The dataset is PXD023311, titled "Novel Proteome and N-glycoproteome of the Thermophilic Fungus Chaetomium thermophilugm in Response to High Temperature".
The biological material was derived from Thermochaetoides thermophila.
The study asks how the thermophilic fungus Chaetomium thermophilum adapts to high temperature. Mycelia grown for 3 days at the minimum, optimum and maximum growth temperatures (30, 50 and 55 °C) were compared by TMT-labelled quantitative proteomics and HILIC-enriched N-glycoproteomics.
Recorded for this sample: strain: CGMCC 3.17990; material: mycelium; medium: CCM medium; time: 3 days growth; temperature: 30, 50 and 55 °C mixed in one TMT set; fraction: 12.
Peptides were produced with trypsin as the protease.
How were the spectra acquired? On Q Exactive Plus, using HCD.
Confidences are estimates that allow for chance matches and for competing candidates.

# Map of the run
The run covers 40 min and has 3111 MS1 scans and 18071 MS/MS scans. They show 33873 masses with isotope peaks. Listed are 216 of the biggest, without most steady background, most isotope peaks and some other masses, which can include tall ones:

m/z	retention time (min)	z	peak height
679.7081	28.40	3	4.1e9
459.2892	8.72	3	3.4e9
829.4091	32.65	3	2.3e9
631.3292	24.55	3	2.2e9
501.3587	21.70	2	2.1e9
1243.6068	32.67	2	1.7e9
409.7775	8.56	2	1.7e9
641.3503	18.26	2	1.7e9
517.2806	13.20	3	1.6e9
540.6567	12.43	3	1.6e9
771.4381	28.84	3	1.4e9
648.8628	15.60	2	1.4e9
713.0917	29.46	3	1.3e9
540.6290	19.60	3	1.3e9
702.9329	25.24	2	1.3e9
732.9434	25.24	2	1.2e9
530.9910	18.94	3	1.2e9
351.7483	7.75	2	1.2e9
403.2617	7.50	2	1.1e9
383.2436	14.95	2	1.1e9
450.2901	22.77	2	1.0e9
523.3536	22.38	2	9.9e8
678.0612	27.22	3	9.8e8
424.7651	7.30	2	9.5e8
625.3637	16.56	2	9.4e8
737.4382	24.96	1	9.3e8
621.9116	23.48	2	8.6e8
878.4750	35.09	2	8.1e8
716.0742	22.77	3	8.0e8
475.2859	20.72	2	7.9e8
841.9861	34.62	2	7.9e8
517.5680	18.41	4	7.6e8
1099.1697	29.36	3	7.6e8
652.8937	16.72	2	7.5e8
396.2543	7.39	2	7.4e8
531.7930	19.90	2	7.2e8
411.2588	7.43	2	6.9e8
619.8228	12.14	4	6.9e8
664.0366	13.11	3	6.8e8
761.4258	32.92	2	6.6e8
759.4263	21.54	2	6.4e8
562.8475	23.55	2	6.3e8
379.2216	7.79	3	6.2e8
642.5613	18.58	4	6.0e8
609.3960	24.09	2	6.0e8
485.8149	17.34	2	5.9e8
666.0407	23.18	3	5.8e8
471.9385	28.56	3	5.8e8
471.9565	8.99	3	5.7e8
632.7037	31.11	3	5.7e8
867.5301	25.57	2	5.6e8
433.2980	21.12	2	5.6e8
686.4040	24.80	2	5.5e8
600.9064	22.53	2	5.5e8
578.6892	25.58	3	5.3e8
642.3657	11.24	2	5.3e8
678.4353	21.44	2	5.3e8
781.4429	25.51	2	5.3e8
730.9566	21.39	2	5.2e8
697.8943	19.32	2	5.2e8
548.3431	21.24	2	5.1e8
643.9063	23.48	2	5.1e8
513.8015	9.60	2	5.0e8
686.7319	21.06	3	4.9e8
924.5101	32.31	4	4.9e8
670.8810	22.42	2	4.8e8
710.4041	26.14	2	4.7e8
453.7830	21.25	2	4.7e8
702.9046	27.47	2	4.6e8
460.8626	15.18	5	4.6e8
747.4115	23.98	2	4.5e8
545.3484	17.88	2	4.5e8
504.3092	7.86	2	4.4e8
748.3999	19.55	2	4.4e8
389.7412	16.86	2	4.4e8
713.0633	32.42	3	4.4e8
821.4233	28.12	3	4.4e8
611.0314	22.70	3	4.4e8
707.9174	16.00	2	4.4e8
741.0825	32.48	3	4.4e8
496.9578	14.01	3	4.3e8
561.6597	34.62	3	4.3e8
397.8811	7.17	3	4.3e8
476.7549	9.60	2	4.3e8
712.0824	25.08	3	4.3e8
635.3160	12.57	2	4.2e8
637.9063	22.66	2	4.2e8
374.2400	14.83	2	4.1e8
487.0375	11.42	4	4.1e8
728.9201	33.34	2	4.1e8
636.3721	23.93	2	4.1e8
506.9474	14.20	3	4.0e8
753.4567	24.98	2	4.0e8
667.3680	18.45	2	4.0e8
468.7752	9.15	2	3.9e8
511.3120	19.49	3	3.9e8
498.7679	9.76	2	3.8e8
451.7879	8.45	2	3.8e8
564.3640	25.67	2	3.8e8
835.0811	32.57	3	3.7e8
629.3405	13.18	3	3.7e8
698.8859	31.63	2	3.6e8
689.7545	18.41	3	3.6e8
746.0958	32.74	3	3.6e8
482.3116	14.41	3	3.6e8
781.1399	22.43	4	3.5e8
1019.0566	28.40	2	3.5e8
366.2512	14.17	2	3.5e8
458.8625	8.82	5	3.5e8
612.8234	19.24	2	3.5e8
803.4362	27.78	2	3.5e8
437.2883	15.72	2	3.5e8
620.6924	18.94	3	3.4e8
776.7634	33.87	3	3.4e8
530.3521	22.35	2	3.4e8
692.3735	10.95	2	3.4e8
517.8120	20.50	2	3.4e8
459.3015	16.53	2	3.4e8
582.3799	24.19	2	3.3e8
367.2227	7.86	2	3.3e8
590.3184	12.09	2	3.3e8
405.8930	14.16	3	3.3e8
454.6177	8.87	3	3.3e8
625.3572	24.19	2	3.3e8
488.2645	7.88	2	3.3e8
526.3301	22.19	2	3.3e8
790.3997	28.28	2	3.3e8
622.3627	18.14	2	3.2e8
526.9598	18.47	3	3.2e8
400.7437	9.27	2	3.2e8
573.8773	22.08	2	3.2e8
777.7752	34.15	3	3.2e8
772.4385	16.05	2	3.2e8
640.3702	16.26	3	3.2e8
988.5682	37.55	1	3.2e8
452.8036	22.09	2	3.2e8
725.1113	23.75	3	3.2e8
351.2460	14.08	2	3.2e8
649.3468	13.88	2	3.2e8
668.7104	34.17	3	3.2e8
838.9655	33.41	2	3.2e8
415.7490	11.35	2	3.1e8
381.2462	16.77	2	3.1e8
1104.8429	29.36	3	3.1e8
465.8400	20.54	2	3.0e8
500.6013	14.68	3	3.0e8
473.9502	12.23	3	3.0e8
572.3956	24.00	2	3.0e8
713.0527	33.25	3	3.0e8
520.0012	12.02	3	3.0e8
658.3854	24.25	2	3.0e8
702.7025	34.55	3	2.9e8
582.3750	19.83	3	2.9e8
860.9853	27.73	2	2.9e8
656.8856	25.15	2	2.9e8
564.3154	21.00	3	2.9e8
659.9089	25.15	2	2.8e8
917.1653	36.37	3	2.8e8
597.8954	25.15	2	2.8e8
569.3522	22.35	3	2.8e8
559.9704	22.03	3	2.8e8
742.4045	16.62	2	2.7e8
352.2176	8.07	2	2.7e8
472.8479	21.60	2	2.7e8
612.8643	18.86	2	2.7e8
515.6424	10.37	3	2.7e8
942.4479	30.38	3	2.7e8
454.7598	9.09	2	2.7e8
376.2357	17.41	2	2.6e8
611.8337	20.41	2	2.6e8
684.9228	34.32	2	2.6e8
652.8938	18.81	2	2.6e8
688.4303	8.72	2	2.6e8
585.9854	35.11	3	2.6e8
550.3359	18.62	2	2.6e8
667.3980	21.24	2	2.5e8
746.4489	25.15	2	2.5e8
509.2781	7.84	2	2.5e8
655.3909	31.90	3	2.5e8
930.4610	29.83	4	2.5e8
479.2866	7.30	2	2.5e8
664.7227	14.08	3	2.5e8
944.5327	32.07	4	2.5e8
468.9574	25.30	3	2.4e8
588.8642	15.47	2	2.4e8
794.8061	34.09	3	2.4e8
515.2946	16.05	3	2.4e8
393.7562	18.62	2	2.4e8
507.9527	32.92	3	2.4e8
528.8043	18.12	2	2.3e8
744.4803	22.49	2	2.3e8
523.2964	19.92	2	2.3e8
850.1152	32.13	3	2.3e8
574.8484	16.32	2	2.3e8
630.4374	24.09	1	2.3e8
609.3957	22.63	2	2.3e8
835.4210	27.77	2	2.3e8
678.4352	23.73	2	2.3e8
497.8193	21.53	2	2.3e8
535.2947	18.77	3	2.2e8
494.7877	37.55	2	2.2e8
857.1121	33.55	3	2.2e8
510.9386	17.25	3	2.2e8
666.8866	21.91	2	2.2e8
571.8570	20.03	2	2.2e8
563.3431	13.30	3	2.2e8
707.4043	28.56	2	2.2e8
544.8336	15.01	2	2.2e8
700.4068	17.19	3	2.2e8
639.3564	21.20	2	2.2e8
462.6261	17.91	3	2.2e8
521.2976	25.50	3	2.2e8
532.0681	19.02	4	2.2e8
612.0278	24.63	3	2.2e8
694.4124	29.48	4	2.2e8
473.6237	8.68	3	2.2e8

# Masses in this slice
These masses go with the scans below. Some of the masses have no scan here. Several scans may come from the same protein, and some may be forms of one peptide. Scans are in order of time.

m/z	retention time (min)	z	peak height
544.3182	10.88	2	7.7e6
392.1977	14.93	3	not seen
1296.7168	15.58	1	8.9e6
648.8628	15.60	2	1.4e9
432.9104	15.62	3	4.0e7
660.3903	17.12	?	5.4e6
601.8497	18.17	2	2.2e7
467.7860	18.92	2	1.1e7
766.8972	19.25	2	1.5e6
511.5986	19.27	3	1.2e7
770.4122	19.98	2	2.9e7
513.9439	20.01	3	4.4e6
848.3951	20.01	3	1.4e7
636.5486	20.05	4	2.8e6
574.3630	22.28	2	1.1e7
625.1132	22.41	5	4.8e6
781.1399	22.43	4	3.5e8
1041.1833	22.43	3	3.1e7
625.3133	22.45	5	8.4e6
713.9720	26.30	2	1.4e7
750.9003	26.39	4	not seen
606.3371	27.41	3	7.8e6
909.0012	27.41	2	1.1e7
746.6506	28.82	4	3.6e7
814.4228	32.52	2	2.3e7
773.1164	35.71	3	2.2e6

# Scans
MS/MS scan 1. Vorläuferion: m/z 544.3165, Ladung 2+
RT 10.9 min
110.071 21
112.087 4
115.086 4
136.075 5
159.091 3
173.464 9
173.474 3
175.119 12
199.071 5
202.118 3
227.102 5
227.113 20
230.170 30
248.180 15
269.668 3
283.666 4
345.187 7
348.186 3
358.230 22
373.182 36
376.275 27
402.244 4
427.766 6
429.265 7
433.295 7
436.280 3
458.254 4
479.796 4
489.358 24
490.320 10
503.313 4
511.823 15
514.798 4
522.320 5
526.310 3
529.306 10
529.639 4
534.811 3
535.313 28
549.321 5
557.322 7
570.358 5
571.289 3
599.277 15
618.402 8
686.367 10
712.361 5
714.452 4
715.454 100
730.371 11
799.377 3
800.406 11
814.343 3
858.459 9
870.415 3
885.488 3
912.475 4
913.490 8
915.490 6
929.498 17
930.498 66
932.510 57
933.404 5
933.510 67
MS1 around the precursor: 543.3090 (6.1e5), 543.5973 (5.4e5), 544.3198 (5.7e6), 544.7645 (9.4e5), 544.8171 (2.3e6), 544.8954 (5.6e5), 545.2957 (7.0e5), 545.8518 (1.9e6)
Ions assigned: R-NH3 immonium 112.087, b2-H2O+ 199.071, cleaved tag 230.170, a3+ 345.187, y4++ 358.230, b3+ 373.182, y1+ 376.275, y5-NH3++ 427.766, y5++ 436.280, y6++ 479.796, y2+ 489.358, precursor-H2O++ 535.313, b5+ 599.277, y3+ 618.402, b6+ 712.361, y4+ 715.454
Likeliest peptide: [+42.0106]-SSRPELK[+229.1629] [probable, 95%]
Protein: DNA mismatch repair protein msh2-like protein (CTHT_0016610, G0S2B1, Chaetomium thermophilum)

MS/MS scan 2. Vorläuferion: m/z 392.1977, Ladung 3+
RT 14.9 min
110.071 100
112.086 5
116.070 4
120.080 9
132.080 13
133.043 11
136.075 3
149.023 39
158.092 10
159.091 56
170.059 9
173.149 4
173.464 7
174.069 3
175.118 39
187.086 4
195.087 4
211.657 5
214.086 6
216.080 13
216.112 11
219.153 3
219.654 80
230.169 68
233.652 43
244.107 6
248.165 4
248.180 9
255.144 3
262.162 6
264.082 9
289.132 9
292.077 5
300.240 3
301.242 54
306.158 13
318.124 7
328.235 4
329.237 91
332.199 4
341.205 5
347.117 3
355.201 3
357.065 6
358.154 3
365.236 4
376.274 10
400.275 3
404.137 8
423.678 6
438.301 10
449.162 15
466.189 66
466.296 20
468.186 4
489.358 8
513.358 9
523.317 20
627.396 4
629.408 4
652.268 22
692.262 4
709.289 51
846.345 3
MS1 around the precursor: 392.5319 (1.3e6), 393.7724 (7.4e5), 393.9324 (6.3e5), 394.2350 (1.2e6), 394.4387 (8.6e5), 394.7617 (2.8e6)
Ions assigned: H immonium 110.071, R-NH3 immonium 112.086, C(cam) immonium 133.043, y1-NH3+ 158.092, W immonium 159.091, y1+ 175.118, internal HG 195.087, internal GW-CO 216.112, cleaved tag 230.169, b2++ 233.652, internal GW 244.107, b3++ 262.162, internal C[+57.0215]M-CO 264.082, y2-NH3+ 289.132, internal C[+57.0215]M 292.077, a1+ 301.242, y2+ 306.158, y4-NH3++ 318.124, b1+ 329.237, internal WC[+57.0215] 347.117, b4++ 355.201, internal GWC[+57.0215] 404.137, y6++ 423.678, a2+ 438.301, y3-NH3+ 449.162, y3+ 466.189, b2+ 466.296, b3+ 523.317, y4+ 652.268, y5-NH3+ 692.262, y5+ 709.289, y6+ 846.345
Likeliest peptide: [+229.1629]-VHGWC[+57.0215]MR [secure, 99%]
Protein: DNA mismatch repair protein msh2-like protein (CTHT_0016610, G0S2B1, Chaetomium thermophilum)

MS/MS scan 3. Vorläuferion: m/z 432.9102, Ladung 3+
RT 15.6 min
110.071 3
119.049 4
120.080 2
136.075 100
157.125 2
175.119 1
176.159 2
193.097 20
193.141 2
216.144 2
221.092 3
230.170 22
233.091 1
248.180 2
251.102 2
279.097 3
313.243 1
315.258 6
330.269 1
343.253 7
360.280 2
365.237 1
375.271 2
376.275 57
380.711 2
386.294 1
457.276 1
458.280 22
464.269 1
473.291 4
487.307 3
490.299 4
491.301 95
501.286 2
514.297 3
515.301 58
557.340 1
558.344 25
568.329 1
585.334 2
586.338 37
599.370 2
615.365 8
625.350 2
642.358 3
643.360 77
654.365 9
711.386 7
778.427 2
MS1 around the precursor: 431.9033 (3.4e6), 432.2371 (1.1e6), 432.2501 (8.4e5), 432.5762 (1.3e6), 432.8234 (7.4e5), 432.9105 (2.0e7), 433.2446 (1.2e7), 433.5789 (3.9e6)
Ions assigned: Y immonium 136.075, internal GY-CO 193.097, internal GY 221.092, cleaved tag 230.170, internal YD-CO 251.102, internal YD 279.097, a1+ 315.258, b1+ 343.253, y1+ 376.275, b2+ 458.280, y2-H2O+ 473.291, a3+ 487.307, y2+ 491.301, b3+ 515.301, a4+ 558.344, b4-H2O+ 568.329, b4+ 586.338, a5+ 615.365, b5-H2O+ 625.350, b5+ 643.360, y3+ 654.365, y4+ 711.386
Likeliest peptide: [+229.1629]-IDGAGYDK[+229.1629] [secure, 99%]
Protein: lytic cellulose monooxygenase (C4-dehydrogenating) (CTHT_0025030, G0S5P8, Chaetomium thermophilum)

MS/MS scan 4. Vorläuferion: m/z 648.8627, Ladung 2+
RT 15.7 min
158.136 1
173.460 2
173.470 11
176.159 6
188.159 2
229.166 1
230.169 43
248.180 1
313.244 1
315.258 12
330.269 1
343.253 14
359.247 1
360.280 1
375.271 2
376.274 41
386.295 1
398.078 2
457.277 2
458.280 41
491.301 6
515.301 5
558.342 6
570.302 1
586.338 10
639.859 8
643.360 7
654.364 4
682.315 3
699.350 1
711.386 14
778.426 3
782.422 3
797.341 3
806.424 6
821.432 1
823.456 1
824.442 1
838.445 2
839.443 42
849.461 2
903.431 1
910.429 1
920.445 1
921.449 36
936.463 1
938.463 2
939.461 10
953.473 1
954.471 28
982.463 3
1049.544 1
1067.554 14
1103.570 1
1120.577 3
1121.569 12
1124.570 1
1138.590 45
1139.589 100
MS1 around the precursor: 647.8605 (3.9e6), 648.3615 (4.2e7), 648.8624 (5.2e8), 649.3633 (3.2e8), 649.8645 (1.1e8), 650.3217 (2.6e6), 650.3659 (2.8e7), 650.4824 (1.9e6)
The same neutral mass as scan 3, in a different charge state and at about the same time. Recurring here: scan 3's b2+, b3+, b4+, b5+, y1+, y2+, y3+ and y4+.
Ions assigned: cleaved tag 230.169, a1+ 315.258, b1+ 343.253, y1-NH3+ 359.247, y1+ 376.274, b2+ 458.280, y2+ 491.301, b3+ 515.301, a4+ 558.342, b4+ 586.338, precursor-H2O++ 639.859, b5+ 643.360, y3+ 654.364, y4+ 711.386, a6+ 778.426, y5+ 782.422, b6+ 806.424, y6-H2O+ 821.432, y6+ 839.443, b7-H2O+ 903.431, b7+ 921.449, y7-H2O+ 936.463, y7+ 954.471
Likeliest peptide: [+229.1629]-IDGAGYDK[+229.1629] [secure, 99%]
Protein: lytic cellulose monooxygenase (C4-dehydrogenating) (CTHT_0025030, G0S5P8, Chaetomium thermophilum)

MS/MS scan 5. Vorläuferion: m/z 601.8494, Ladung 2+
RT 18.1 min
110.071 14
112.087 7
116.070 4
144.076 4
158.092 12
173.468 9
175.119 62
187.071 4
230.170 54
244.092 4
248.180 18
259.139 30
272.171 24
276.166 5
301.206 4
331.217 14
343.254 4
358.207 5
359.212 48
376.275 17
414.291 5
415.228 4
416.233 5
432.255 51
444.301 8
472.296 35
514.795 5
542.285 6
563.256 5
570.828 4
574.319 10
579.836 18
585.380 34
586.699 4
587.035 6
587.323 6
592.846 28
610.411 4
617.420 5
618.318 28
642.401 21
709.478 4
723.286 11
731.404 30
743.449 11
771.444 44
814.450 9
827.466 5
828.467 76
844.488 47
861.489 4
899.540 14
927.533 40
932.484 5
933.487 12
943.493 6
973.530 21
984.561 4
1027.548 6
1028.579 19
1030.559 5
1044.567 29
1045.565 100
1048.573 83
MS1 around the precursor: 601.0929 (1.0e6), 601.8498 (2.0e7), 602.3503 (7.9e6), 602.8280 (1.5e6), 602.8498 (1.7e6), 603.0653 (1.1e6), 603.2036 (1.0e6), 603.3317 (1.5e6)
Ions assigned: R-NH3 immonium 112.087, y1-NH3+ 158.092, y1+ 175.119, internal GE 187.071, cleaved tag 230.170, internal GEG 244.092, y2-NH3+ 259.139, y2+ 276.166, a1+ 331.217, y3-NH3+ 358.207, b1+ 359.212, y4-NH3+ 415.228, y4+ 432.255, a2+ 444.301, b2+ 472.296, b3+ 585.380, precursor-H2O++ 592.846, y6+ 618.318, b4+ 642.401, y7+ 731.404, a5+ 743.449, b5+ 771.444, y8-NH3+ 827.466, b6+ 828.467, y8+ 844.488, a7+ 899.540, b7+ 927.533, b8+ 1028.579
Likeliest peptide: [+229.1629]-ELLGEGVTR [secure, 99%]
Protein: Dephospho-CoA kinase-like protein (CTHT_0024520, G0S5E5, Chaetomium thermophilum)

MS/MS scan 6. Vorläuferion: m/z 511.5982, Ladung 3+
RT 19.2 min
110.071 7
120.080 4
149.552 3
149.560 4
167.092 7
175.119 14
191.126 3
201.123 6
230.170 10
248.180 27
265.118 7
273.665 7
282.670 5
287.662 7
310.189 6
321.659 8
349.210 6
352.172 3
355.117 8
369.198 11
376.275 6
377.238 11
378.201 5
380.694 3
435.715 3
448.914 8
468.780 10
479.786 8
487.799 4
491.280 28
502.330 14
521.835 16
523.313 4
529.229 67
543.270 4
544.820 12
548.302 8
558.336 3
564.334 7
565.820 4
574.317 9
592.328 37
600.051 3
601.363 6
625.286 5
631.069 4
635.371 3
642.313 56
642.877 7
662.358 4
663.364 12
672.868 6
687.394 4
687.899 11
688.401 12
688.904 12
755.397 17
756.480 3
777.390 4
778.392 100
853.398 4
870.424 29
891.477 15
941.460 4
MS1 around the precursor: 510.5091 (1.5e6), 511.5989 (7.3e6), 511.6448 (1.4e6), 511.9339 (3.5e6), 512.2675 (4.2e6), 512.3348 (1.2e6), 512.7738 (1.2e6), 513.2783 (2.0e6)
Ions assigned: H immonium 110.071, F immonium 120.080, y1+ 175.119, cleaved tag 230.170, y3++ 265.118, y4++ 321.659, y2-NH3+ 352.172, internal C[+57.0215]H[+57.0215] 355.117, y2+ 369.198, b1+ 377.238, y5++ 378.201, y6++ 435.715, b2+ 491.280, y3+ 529.229, a3+ 564.334, b3-H2O+ 574.317, b3+ 592.328, y4-NH3+ 625.286, a4+ 635.371, y4+ 642.313, b4+ 663.364, y5+ 755.397, b5+ 778.392, y6-NH3+ 853.398, y6+ 870.424, b6+ 891.477, y7+ 941.460
Likeliest peptide: [+229.1629]-FNTADIIC[+57.0215]H[+57.0215]R [probable, 90%]
Protein: lytic cellulose monooxygenase (C4-dehydrogenating) (CTHT_0025030, G0S5P8, Chaetomium thermophilum)

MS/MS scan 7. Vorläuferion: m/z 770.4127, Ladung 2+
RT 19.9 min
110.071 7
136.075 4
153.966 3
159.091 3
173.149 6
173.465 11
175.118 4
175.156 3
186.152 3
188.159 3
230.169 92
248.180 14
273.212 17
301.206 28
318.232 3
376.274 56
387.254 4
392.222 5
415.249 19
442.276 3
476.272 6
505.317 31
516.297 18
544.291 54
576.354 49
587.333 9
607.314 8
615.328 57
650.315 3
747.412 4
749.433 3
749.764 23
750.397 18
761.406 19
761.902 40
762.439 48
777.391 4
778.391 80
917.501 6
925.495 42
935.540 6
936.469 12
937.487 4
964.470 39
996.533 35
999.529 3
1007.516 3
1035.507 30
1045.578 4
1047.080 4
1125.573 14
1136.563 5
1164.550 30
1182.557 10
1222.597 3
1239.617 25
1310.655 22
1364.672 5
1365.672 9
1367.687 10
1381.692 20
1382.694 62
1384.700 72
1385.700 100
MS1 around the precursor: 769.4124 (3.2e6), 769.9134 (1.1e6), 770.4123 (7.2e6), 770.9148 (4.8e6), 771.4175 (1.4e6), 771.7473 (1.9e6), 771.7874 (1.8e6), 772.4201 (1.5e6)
Ions assigned: Y immonium 136.075, W immonium 159.091, cleaved tag 230.169, a1+ 273.212, b1+ 301.206, y1+ 376.274, a2+ 387.254, b2+ 415.249, y2+ 505.317, a3+ 516.297, b3+ 544.291, y3+ 576.354, a4+ 587.333, b4+ 615.328, a5+ 750.397, precursor-H2O++ 761.406, precursor-NH3++ 761.902, y4+ 762.439, b5+ 778.391, y5+ 925.495, a6+ 936.469, b6+ 964.470, y6+ 996.533, a7+ 1007.516, b7+ 1035.507, y7+ 1125.573, b8+ 1164.550, y8-NH3+ 1222.597, y8+ 1239.617
Likeliest peptide: [+229.1629]-ANEAYWAEK[+229.1629] [secure, 99%]
Protein: 5-methyltetrahydropteroyltriglutamate--homocysteine S-methyltransferase (CTHT_0023250, G0S4R4, Chaetomium thermophilum)

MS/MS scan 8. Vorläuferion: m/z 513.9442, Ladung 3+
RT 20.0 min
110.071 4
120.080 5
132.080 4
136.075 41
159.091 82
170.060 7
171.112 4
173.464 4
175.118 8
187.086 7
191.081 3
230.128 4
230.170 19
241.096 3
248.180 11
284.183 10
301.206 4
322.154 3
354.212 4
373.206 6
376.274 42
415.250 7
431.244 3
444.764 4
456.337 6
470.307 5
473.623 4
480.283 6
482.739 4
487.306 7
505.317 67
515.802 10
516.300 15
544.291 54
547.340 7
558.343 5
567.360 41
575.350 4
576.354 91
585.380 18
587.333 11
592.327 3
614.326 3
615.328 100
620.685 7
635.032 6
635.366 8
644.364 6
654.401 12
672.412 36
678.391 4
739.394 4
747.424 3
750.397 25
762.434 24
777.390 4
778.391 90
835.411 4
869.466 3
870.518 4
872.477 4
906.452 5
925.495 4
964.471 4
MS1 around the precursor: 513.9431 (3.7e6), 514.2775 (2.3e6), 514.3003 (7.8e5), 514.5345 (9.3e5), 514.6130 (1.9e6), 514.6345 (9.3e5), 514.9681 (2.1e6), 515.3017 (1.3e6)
The same neutral mass as scan 7, in a different charge state and at about the same time. Shared peaks include scan 7's b4+, b5+, b6+, y1+, y2+, y3+, y4+ and y5+.
Ions assigned: Y immonium 136.075, W immonium 159.091, cleaved tag 230.170, b1+ 301.206, y4-NH3++ 373.206, y1+ 376.274, b2+ 415.250, y2-H2O+ 487.306, y2+ 505.317, a3+ 516.300, b3+ 544.291, y3-H2O+ 558.343, y3+ 576.354, a4+ 587.333, b4+ 615.328, a5+ 750.397, y4+ 762.434, b5+ 778.391, y5+ 925.495, b6+ 964.471
Likeliest peptide: [+229.1629]-ANEAYWAEK[+229.1629] [secure, 99%]
Protein: 5-methyltetrahydropteroyltriglutamate--homocysteine S-methyltransferase (CTHT_0023250, G0S4R4, Chaetomium thermophilum)

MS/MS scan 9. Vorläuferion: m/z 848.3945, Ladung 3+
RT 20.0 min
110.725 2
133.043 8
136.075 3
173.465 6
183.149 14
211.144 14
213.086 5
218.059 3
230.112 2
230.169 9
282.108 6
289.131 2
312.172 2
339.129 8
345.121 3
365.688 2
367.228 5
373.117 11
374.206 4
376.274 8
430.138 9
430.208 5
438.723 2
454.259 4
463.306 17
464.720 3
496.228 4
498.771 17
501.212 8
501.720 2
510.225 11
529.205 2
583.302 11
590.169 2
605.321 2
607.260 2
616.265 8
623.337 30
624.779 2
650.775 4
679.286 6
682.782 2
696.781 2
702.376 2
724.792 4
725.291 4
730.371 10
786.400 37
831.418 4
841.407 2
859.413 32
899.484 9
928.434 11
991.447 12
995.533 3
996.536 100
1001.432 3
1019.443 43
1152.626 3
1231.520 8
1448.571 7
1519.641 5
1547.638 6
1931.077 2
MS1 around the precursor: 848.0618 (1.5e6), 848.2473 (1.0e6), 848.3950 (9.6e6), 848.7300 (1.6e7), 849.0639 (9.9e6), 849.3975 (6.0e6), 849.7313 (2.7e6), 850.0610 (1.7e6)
Ions assigned: C(cam) immonium 133.043, Y immonium 136.075, internal PL-CO 183.149, internal PL 211.144, internal PD 213.086, internal C[+57.0215]G 218.059, cleaved tag 230.169, y3++ 312.172, b4++ 365.688, b1+ 367.228, internal C[+57.0215]PD 373.117, internal PLY 374.206, y1+ 376.274, internal PDC[+57.0215]G 430.138, b5++ 430.208, b2+ 454.259, y2+ 463.306, y6++ 498.771, b6++ 510.225, internal PDC[+57.0215]GV 529.205, b3+ 583.302, y3-H2O+ 605.321, b8-H2O++ 607.260, b8++ 616.265, y3+ 623.337, a4+ 702.376, b10++ 724.792, b10++ 13C 725.291, b4+ 730.371, y4+ 786.400, a5+ 831.418, b5-H2O+ 841.407, b5+ 859.413, y5+ 899.484, a6+ 991.447, y6+ 996.536, b6-H2O+ 1001.432, b6+ 1019.443, y8+ 1152.626, b8+ 1231.520, b10+ 1448.571, a11+ 1519.641, b11+ 1547.638
Likeliest peptide: [+229.1629]-HSEFEC[+57.0215]PDC[+57.0215]GVPLYC[+57.0215]SK[+229.1629] [secure, 99%]
Protein: Uncharacterized protein (CTHT_0024080, G0S549, Chaetomium thermophilum)

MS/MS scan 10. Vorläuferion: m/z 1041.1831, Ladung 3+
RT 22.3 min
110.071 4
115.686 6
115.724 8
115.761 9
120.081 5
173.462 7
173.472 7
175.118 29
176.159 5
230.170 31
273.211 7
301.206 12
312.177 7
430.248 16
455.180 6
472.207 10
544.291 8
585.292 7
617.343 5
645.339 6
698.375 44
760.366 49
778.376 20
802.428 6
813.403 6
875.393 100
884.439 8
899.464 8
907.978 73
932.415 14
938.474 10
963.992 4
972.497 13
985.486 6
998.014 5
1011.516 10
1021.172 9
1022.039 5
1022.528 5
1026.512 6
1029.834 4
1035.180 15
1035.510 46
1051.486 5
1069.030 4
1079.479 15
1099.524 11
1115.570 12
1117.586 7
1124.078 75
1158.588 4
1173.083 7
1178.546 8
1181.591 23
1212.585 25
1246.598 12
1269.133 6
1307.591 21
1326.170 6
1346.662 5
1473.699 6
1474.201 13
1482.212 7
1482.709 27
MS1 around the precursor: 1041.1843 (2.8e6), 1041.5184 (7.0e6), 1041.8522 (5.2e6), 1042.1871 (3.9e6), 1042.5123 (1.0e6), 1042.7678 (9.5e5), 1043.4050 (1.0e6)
Ions assigned: H immonium 110.071, F immonium 120.081, y1+ 175.118, cleaved tag 230.170, a1+ 273.211, b1+ 301.206, y2+ 312.177, b2+ 430.248, y3-NH3+ 455.180, y3+ 472.207, b3+ 544.291, y4+ 585.292, a4+ 617.343, b4+ 645.339, y5+ 698.375, b5+ 760.366, y11++ 802.428, y6+ 813.403, b6+ 875.393, y7+ 884.439, y13-NH3++ 899.464, y13++ 907.978, b7+ 932.415, b13++ 938.474, y14-NH3++ 963.992, y14++ 972.497, y8+ 985.486, y15++ 1022.039, precursor-H2O+++ 1035.180, precursor-NH3+++ 1035.510, a8+ 1051.486, b15++ 1069.030, b8+ 1079.479, y9+ 1099.524, y17-NH3++ 1115.570, y17++ 1124.078, y18-NH3++ 1173.083, b9+ 1178.546, y18++ 1181.591, b18++ 1212.585, y10+ 1246.598, b19++ 1269.133, b10+ 1307.591
Likeliest peptide: [+229.1629]-AENTDN[+0.9840]GFVEPNK[+229.1629]FNTADIIC[+57.0215]HR [secure, 99%]
Protein: lytic cellulose monooxygenase (C4-dehydrogenating) (CTHT_0025030, G0S5P8, Chaetomium thermophilum)

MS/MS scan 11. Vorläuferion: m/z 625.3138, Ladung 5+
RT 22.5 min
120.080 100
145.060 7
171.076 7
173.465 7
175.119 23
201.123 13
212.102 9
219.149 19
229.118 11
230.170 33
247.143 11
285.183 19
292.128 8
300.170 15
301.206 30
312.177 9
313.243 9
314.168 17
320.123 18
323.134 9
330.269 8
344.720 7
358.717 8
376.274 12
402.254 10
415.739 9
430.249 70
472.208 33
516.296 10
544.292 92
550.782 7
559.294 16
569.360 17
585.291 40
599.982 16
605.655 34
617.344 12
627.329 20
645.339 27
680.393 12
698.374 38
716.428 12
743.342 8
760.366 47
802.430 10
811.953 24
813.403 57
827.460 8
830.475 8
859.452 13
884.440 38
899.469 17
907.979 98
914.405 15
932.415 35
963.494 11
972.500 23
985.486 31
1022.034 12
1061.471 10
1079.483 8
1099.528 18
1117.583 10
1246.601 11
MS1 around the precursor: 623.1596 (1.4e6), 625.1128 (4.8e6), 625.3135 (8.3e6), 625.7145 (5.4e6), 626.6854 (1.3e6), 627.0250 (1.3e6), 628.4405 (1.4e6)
Ions assigned: F immonium 120.080, y1+ 175.119, internal VE-CO 201.123, internal PN 212.102, internal FV-CO 219.149, internal VE 229.118, cleaved tag 230.170, internal FV 247.143, b1+ 301.206, y2+ 312.177, internal N[+0.9840]GF 320.123, a2+ 402.254, b2+ 430.249, y3+ 472.208, a3+ 516.296, b3+ 544.292, internal PNK[+229.1629] 569.360, y4+ 585.291, y13+++ 605.655, a4+ 617.344, b4-H2O+ 627.329, b4+ 645.339, y5+ 698.374, internal PNK[+229.1629]F 716.428, b5-NH3+ 743.342, b5+ 760.366, y11++ 802.430, y6+ 813.403, internal PNK[+229.1629]FN 830.475, y12++ 859.452, y7+ 884.440, y13-NH3++ 899.469, y13++ 907.979, b7-H2O+ 914.405, b7+ 932.415, y14-H2O++ 963.494, y14++ 972.500, y8+ 985.486, y15++ 1022.034, b8-H2O+ 1061.471, b8+ 1079.483, y9+ 1099.528, y10+ 1246.601
Likeliest peptide: [+229.1629]-AENTDN[+0.9840]GFVEPNK[+229.1629]FNTADIIC[+57.0215]HR as its M+1 isotope [probable, 90%]
Protein: lytic cellulose monooxygenase (C4-dehydrogenating) (CTHT_0025030, G0S5P8, Chaetomium thermophilum)

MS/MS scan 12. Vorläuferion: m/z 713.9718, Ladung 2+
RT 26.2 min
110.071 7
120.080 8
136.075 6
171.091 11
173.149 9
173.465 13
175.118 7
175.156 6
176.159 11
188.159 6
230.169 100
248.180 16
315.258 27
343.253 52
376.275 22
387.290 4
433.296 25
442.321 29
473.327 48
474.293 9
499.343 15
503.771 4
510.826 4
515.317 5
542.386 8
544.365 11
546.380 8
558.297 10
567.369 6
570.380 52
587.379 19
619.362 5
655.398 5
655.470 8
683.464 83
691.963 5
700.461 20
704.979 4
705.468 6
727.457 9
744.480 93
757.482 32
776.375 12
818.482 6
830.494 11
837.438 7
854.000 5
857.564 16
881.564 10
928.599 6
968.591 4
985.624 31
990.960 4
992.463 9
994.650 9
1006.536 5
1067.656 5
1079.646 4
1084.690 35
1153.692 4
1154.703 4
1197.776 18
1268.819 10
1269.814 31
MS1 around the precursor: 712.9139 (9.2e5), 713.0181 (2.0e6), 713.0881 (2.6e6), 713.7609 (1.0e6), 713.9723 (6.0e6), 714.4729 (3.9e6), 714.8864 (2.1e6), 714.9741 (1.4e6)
Ions assigned: nothing assigned
Likeliest peptide: no confident match

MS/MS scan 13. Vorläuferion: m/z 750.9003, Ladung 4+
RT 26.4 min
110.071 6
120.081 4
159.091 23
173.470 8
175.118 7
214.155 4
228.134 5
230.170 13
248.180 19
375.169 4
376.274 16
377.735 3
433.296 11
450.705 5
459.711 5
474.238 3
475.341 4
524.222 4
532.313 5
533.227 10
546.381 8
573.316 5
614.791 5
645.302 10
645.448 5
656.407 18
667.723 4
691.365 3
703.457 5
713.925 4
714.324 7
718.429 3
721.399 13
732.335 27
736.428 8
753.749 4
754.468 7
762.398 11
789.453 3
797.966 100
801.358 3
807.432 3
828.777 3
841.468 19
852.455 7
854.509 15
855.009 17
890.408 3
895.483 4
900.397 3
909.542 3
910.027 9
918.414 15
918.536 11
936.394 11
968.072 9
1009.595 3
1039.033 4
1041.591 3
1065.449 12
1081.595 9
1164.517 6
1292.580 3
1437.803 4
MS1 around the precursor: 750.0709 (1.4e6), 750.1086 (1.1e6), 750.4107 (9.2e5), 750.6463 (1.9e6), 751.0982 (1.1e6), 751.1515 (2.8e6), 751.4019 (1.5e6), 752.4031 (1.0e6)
Ions assigned: H immonium 110.071, W immonium 159.091, y1+ 175.118, internal VQ 228.134, cleaved tag 230.170, internal M[+15.9949]VQ 375.169, b2+ 474.238, y12+++ 532.313, b4+ 645.302, y9++ 656.407, y10++ 713.925, b5-H2O+ 714.324, b5+ 732.335, internal PADLK[+229.1629] 754.468, y12-NH3++ 789.453, y12++ 797.966, y7+ 841.468, y13++ 854.509, y13++ 13C 855.009, b6-H2O+ 900.397, y14-NH3++ 910.027, b6+ 918.414, y14++ 918.536, y15++ 968.072, y16-CH4SO++ 1009.595, y16++ 1041.591, b7+ 1065.449, b8+ 1164.517, b9+ 1292.580
Likeliest peptide: [+229.1629]-EN[+0.9840]GNSWM[+15.9949]VQIPADLK[+229.1629]PGHYVLR as its M+1 isotope [probable, 90%]
Protein: lytic cellulose monooxygenase (C4-dehydrogenating) (CTHT_0025030, G0S5P8, Chaetomium thermophilum)

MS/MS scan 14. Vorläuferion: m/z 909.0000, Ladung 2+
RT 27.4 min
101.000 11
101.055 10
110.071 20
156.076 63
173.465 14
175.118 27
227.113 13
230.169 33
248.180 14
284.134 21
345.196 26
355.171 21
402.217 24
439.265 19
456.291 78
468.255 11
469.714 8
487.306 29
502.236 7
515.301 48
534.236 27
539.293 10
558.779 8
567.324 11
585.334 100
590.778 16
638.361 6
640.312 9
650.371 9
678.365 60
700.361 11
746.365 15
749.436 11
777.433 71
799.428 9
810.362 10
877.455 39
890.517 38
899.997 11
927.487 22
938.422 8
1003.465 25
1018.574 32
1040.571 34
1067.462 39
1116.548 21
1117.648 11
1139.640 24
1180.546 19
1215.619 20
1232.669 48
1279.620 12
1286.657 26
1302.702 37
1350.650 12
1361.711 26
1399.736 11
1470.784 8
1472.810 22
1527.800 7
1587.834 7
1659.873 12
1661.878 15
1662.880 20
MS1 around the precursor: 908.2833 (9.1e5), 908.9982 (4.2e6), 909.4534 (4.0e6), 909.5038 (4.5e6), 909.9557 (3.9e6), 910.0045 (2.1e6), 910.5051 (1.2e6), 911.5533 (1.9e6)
Ions assigned: y1+ 175.118, cleaved tag 230.169, b1+ 345.196, b2+ 402.217, y4-NH3+ 439.265, y4+ 456.291, a3+ 487.306, b3+ 515.301, y5-H2O+ 567.324, y5+ 585.334, a4+ 650.371, b4+ 678.365, y6+ 700.361, a5+ 749.436, b5+ 777.433, y7+ 799.428, b6+ 890.517, precursor-H2O++ 899.997, y8+ 927.487, b7+ 1018.574, y9+ 1040.571, b8+ 1117.648, y10+ 1139.640, b9+ 1232.669, y11+ 1302.702, b10+ 1361.711, y13+ 1472.810
Likeliest peptide: [+229.1629]-N[+0.9840]GIYVIQVDEPALR [secure, 99%]
Protein: 5-methyltetrahydropteroyltriglutamate--homocysteine S-methyltransferase (CTHT_0023250, G0S4R4, Chaetomium thermophilum)

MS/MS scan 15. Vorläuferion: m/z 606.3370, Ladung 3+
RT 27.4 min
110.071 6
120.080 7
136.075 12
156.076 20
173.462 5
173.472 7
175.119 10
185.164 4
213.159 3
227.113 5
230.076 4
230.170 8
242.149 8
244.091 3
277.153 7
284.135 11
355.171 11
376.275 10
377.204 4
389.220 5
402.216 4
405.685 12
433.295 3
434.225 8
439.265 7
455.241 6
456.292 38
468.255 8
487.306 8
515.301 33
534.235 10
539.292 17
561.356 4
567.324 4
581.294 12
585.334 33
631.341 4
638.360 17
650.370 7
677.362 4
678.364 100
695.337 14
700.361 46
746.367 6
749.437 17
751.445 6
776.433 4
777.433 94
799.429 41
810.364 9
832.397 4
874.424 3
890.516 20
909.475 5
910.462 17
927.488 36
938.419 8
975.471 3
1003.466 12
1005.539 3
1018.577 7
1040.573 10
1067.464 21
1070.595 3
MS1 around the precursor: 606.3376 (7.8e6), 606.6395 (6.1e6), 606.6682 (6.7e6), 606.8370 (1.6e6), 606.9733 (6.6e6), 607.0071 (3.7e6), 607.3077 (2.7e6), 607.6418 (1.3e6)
Same neutral mass as scan 14, at another charge and at about the same time. Shared peaks include that scan's b7+, y1+, y4+, y5+, y6+, y7+, y8+ and y9+.
Ions assigned: Y immonium 136.075, y1+ 175.119, internal VI-CO 185.164, internal VI 213.159, cleaved tag 230.170, internal IQ 242.149, internal IY 277.153, b2+ 402.216, y4-NH3+ 439.265, y8-H2O++ 455.241, y4+ 456.292, a3+ 487.306, b3+ 515.301, y5-H2O+ 567.324, y5+ 585.334, a4+ 650.370, b4+ 678.364, y6+ 700.361, a5+ 749.437, b5+ 777.433, y7+ 799.429, b6+ 890.516, y8-H2O+ 909.475, y8-NH3+ 910.462, y8+ 927.488, b7+ 1018.577, y9+ 1040.573
Likeliest peptide: [+229.1629]-N[+0.9840]GIYVIQVDEPALR [secure, 98%]
Protein: 5-methyltetrahydropteroyltriglutamate--homocysteine S-methyltransferase (CTHT_0023250, G0S4R4, Chaetomium thermophilum)

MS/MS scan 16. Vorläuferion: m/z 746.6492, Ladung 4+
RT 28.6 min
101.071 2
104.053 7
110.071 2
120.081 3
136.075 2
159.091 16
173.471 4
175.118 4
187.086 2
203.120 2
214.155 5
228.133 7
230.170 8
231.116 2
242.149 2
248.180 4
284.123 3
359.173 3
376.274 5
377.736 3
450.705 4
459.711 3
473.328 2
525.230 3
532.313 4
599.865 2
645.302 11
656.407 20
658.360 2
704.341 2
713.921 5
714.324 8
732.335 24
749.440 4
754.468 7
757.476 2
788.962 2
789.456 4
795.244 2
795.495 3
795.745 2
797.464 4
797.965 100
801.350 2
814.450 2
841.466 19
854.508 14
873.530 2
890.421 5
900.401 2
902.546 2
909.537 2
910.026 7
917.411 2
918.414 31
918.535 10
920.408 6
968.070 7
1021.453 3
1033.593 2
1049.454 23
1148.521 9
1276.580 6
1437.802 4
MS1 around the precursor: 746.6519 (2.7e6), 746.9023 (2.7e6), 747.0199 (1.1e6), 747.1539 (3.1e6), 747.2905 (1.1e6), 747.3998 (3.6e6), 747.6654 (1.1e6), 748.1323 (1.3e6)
Ions assigned: Q immonium 101.071, M immonium 104.053, H immonium 110.071, Y immonium 136.075, W immonium 159.091, y1+ 175.118, internal MV-CO 203.120, internal QI-CO 214.155, internal VQ 228.133, cleaved tag 230.170, internal MV 231.116, internal QI 242.149, internal PAD 284.123, internal MVQ 359.173, y12+++ 532.313, y8++ 599.865, b4+ 645.302, y9++ 656.407, a5+ 704.341, y10++ 713.921, b5-H2O+ 714.324, b5+ 732.335, y11++ 749.440, internal PADLK[+229.1629] 754.468, y12-H2O++ 788.962, y12-NH3++ 789.456, y12++ 797.965, y7+ 841.466, y13++ 854.508, a6+ 890.421, b6-H2O+ 900.401, y14-H2O++ 909.537, y14-NH3++ 910.026, b6+ 918.414, y14++ 918.535, y15++ 968.070, a7+ 1021.453, y16++ 1033.593, b7+ 1049.454, b8+ 1148.521, b9+ 1276.580
Likeliest peptide: [+229.1629]-EN[+0.9840]GNSWMVQIPADLK[+229.1629]PGHYVLR [favoured, 80%]; alternatively [+229.1629]-ENGN[+0.9840]SWMVQIPADLK[+229.1629]PGHYVLR [outside chance, 15%]
The doubt is over which residue is modified.
Protein: lytic cellulose monooxygenase (C4-dehydrogenating) (CTHT_0025030, G0S5P8, Chaetomium thermophilum)

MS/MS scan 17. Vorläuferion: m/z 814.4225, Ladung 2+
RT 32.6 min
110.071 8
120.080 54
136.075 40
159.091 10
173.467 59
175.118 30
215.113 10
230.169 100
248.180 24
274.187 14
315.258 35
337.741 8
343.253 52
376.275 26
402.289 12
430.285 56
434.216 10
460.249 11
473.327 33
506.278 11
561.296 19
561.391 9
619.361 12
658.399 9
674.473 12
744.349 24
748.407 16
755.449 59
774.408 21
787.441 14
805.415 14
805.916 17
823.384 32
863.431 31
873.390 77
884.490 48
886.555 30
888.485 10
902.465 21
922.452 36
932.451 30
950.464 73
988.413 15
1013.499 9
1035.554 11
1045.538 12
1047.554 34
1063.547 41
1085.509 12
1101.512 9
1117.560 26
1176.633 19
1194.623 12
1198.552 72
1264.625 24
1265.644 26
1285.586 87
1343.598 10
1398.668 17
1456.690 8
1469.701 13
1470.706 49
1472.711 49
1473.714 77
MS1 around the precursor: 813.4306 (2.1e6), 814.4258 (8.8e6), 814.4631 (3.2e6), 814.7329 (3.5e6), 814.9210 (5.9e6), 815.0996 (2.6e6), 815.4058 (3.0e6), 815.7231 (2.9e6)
Ions assigned: F immonium 120.080, Y immonium 136.075, y1+ 175.118, y2-NH3+ 215.113, cleaved tag 230.169, a1+ 315.258, b1+ 343.253, a2+ 402.289, b2+ 430.285, y4+ 434.216, y6+ 744.349, b5+ 755.449, precursor-H2O++ 805.415, precursor-H2O++ 13C 805.916, y7+ 873.390, b6+ 884.490, y8+ 988.413, b7+ 1047.554, b8+ 1194.623, y10+ 1198.552, y11+ 1285.586
Likeliest peptide: [+229.1629]-LSPLDEYFAMGR [secure, 99%]
Protein: 5-methyltetrahydropteroyltriglutamate--homocysteine S-methyltransferase (CTHT_0023250, G0S4R4, Chaetomium thermophilum)

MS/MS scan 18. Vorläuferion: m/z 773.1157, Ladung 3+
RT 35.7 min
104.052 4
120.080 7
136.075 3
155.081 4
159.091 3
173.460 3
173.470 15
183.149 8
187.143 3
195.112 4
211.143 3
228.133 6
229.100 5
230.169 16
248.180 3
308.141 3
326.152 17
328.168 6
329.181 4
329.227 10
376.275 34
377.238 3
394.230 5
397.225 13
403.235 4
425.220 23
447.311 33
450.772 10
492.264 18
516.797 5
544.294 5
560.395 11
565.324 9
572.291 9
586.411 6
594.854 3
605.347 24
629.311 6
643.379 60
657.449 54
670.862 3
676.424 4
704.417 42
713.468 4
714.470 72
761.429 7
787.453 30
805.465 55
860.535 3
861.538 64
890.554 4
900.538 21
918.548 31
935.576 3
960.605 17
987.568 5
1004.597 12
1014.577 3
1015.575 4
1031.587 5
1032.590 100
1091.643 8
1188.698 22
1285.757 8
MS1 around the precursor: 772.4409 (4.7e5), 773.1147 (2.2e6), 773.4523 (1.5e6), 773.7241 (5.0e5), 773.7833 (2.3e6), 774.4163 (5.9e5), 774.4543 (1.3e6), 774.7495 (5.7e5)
Ions assigned: M immonium 104.052, F immonium 120.080, internal GP 155.081, internal PL-CO 183.149, internal PP 195.112, internal PL 211.143, internal IN 228.133, internal PM 229.100, cleaved tag 230.169, internal PPM 326.152, internal PMV 328.168, internal TIN 329.181, y4++ 329.227, y1+ 376.275, b1+ 377.238, internal PPMV 425.220, y2+ 447.311, b2+ 492.264, y3+ 560.395, internal PPMVF 572.291, y9++ 594.854, b3+ 605.347, internal PPMVFG 629.311, y10++ 643.379, y4+ 657.449, a4+ 676.424, b4+ 704.417, y5+ 714.470, b5-H2O+ 787.453, b5+ 805.465, y6+ 861.538, a6+ 890.554, b6-H2O+ 900.538, b6+ 918.548, y7+ 960.605, a7+ 1004.597, b7-H2O+ 1014.577, b7+ 1032.590, y8+ 1091.643, y9+ 1188.698, y10+ 1285.757
Likeliest peptide: [+229.1629]-FDLVTINPPMVFGPLAK[+229.1629] [secure, 99%]
Protein: Cinnamyl-alcohol dehydrogenase-like protein (CTHT_0001570, G0RZ36, Chaetomium thermophilum)

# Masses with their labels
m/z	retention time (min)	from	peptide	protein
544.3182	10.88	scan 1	[+42.0106]-SSRPELK[+229.1629]	DNA mismatch repair protein msh2-like protein (G0S2B1)
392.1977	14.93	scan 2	[+229.1629]-VHGWC[+57.0215]MR	DNA mismatch repair protein msh2-like protein (G0S2B1)
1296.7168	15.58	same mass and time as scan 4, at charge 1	[+229.1629]-IDGAGYDK[+229.1629]	lytic cellulose monooxygenase (C4-dehydrogenating) (G0S5P8)
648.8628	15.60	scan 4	[+229.1629]-IDGAGYDK[+229.1629]	lytic cellulose monooxygenase (C4-dehydrogenating) (G0S5P8)
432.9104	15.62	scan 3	[+229.1629]-IDGAGYDK[+229.1629]	lytic cellulose monooxygenase (C4-dehydrogenating) (G0S5P8)
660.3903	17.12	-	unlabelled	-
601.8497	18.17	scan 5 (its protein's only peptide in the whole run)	[+229.1629]-ELLGEGVTR	Dephospho-CoA kinase-like protein (G0S5E5) (rests on one peptide)
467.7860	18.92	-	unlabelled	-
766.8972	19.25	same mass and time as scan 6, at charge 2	[+229.1629]-FNTADIIC[+57.0215]H[+57.0215]R	lytic cellulose monooxygenase (C4-dehydrogenating) (G0S5P8)
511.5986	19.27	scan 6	[+229.1629]-FNTADIIC[+57.0215]H[+57.0215]R	lytic cellulose monooxygenase (C4-dehydrogenating) (G0S5P8)
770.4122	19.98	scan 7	[+229.1629]-ANEAYWAEK[+229.1629]	5-methyltetrahydropteroyltriglutamate--homocysteine S-methyltransferase (G0S4R4)
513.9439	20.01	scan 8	[+229.1629]-ANEAYWAEK[+229.1629]	5-methyltetrahydropteroyltriglutamate--homocysteine S-methyltransferase (G0S4R4)
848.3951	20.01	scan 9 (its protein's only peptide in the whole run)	[+229.1629]-HSEFEC[+57.0215]PDC[+57.0215]GVPLYC[+57.0215]SK[+229.1629]	Uncharacterized protein (G0S549) (rests on one peptide)
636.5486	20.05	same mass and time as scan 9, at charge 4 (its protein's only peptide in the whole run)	[+229.1629]-HSEFEC[+57.0215]PDC[+57.0215]GVPLYC[+57.0215]SK[+229.1629]	Uncharacterized protein (G0S549) (rests on one peptide)
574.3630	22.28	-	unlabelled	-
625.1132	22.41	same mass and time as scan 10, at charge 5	[+229.1629]-AENTDN[+0.9840]GFVEPNK[+229.1629]FNTADIIC[+57.0215]HR	lytic cellulose monooxygenase (C4-dehydrogenating) (G0S5P8)
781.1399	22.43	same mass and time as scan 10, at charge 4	[+229.1629]-AENTDN[+0.9840]GFVEPNK[+229.1629]FNTADIIC[+57.0215]HR	lytic cellulose monooxygenase (C4-dehydrogenating) (G0S5P8)
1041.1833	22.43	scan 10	[+229.1629]-AENTDN[+0.9840]GFVEPNK[+229.1629]FNTADIIC[+57.0215]HR	lytic cellulose monooxygenase (C4-dehydrogenating) (G0S5P8)
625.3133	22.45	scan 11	[+229.1629]-AENTDN[+0.9840]GFVEPNK[+229.1629]FNTADIIC[+57.0215]HR as its M+1 isotope	lytic cellulose monooxygenase (C4-dehydrogenating) (G0S5P8)
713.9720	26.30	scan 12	unlabelled	-
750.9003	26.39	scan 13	[+229.1629]-EN[+0.9840]GNSWM[+15.9949]VQIPADLK[+229.1629]PGHYVLR as its M+1 isotope	lytic cellulose monooxygenase (C4-dehydrogenating) (G0S5P8)
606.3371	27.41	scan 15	[+229.1629]-N[+0.9840]GIYVIQVDEPALR	5-methyltetrahydropteroyltriglutamate--homocysteine S-methyltransferase (G0S4R4)
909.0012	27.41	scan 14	[+229.1629]-N[+0.9840]GIYVIQVDEPALR	5-methyltetrahydropteroyltriglutamate--homocysteine S-methyltransferase (G0S4R4)
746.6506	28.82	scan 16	[+229.1629]-EN[+0.9840]GNSWMVQIPADLK[+229.1629]PGHYVLR (site uncertain)	lytic cellulose monooxygenase (C4-dehydrogenating) (G0S5P8)
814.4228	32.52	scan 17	[+229.1629]-LSPLDEYFAMGR	5-methyltetrahydropteroyltriglutamate--homocysteine S-methyltransferase (G0S4R4)
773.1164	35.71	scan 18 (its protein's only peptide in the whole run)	[+229.1629]-FDLVTINPPMVFGPLAK[+229.1629]	Cinnamyl-alcohol dehydrogenase-like protein (G0RZ36) (rests on one peptide)

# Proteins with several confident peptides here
- Scans 1 and 2: 2 peptides of DNA mismatch repair protein msh2-like protein (CTHT_0016610, G0S2B1, Chaetomium thermophilum). These scans cover residues 2-8 and 509-515 of its 940 residues.
- Scans 3, 4, 6, 10, 11, 13 and 16: 4 peptides of lytic cellulose monooxygenase (C4-dehydrogenating) (CTHT_0025030, G0S5P8, Chaetomium thermophilum). These scans cover residues 58-80, 137-144 and 156-177 of its 346 residues.
- Scans 7, 8, 14, 15 and 17: 3 peptides of 5-methyltetrahydropteroyltriglutamate--homocysteine S-methyltransferase (CTHT_0023250, G0S4R4, Chaetomium thermophilum). These scans cover residues 21-29, 88-99 and 601-614 of its 769 residues.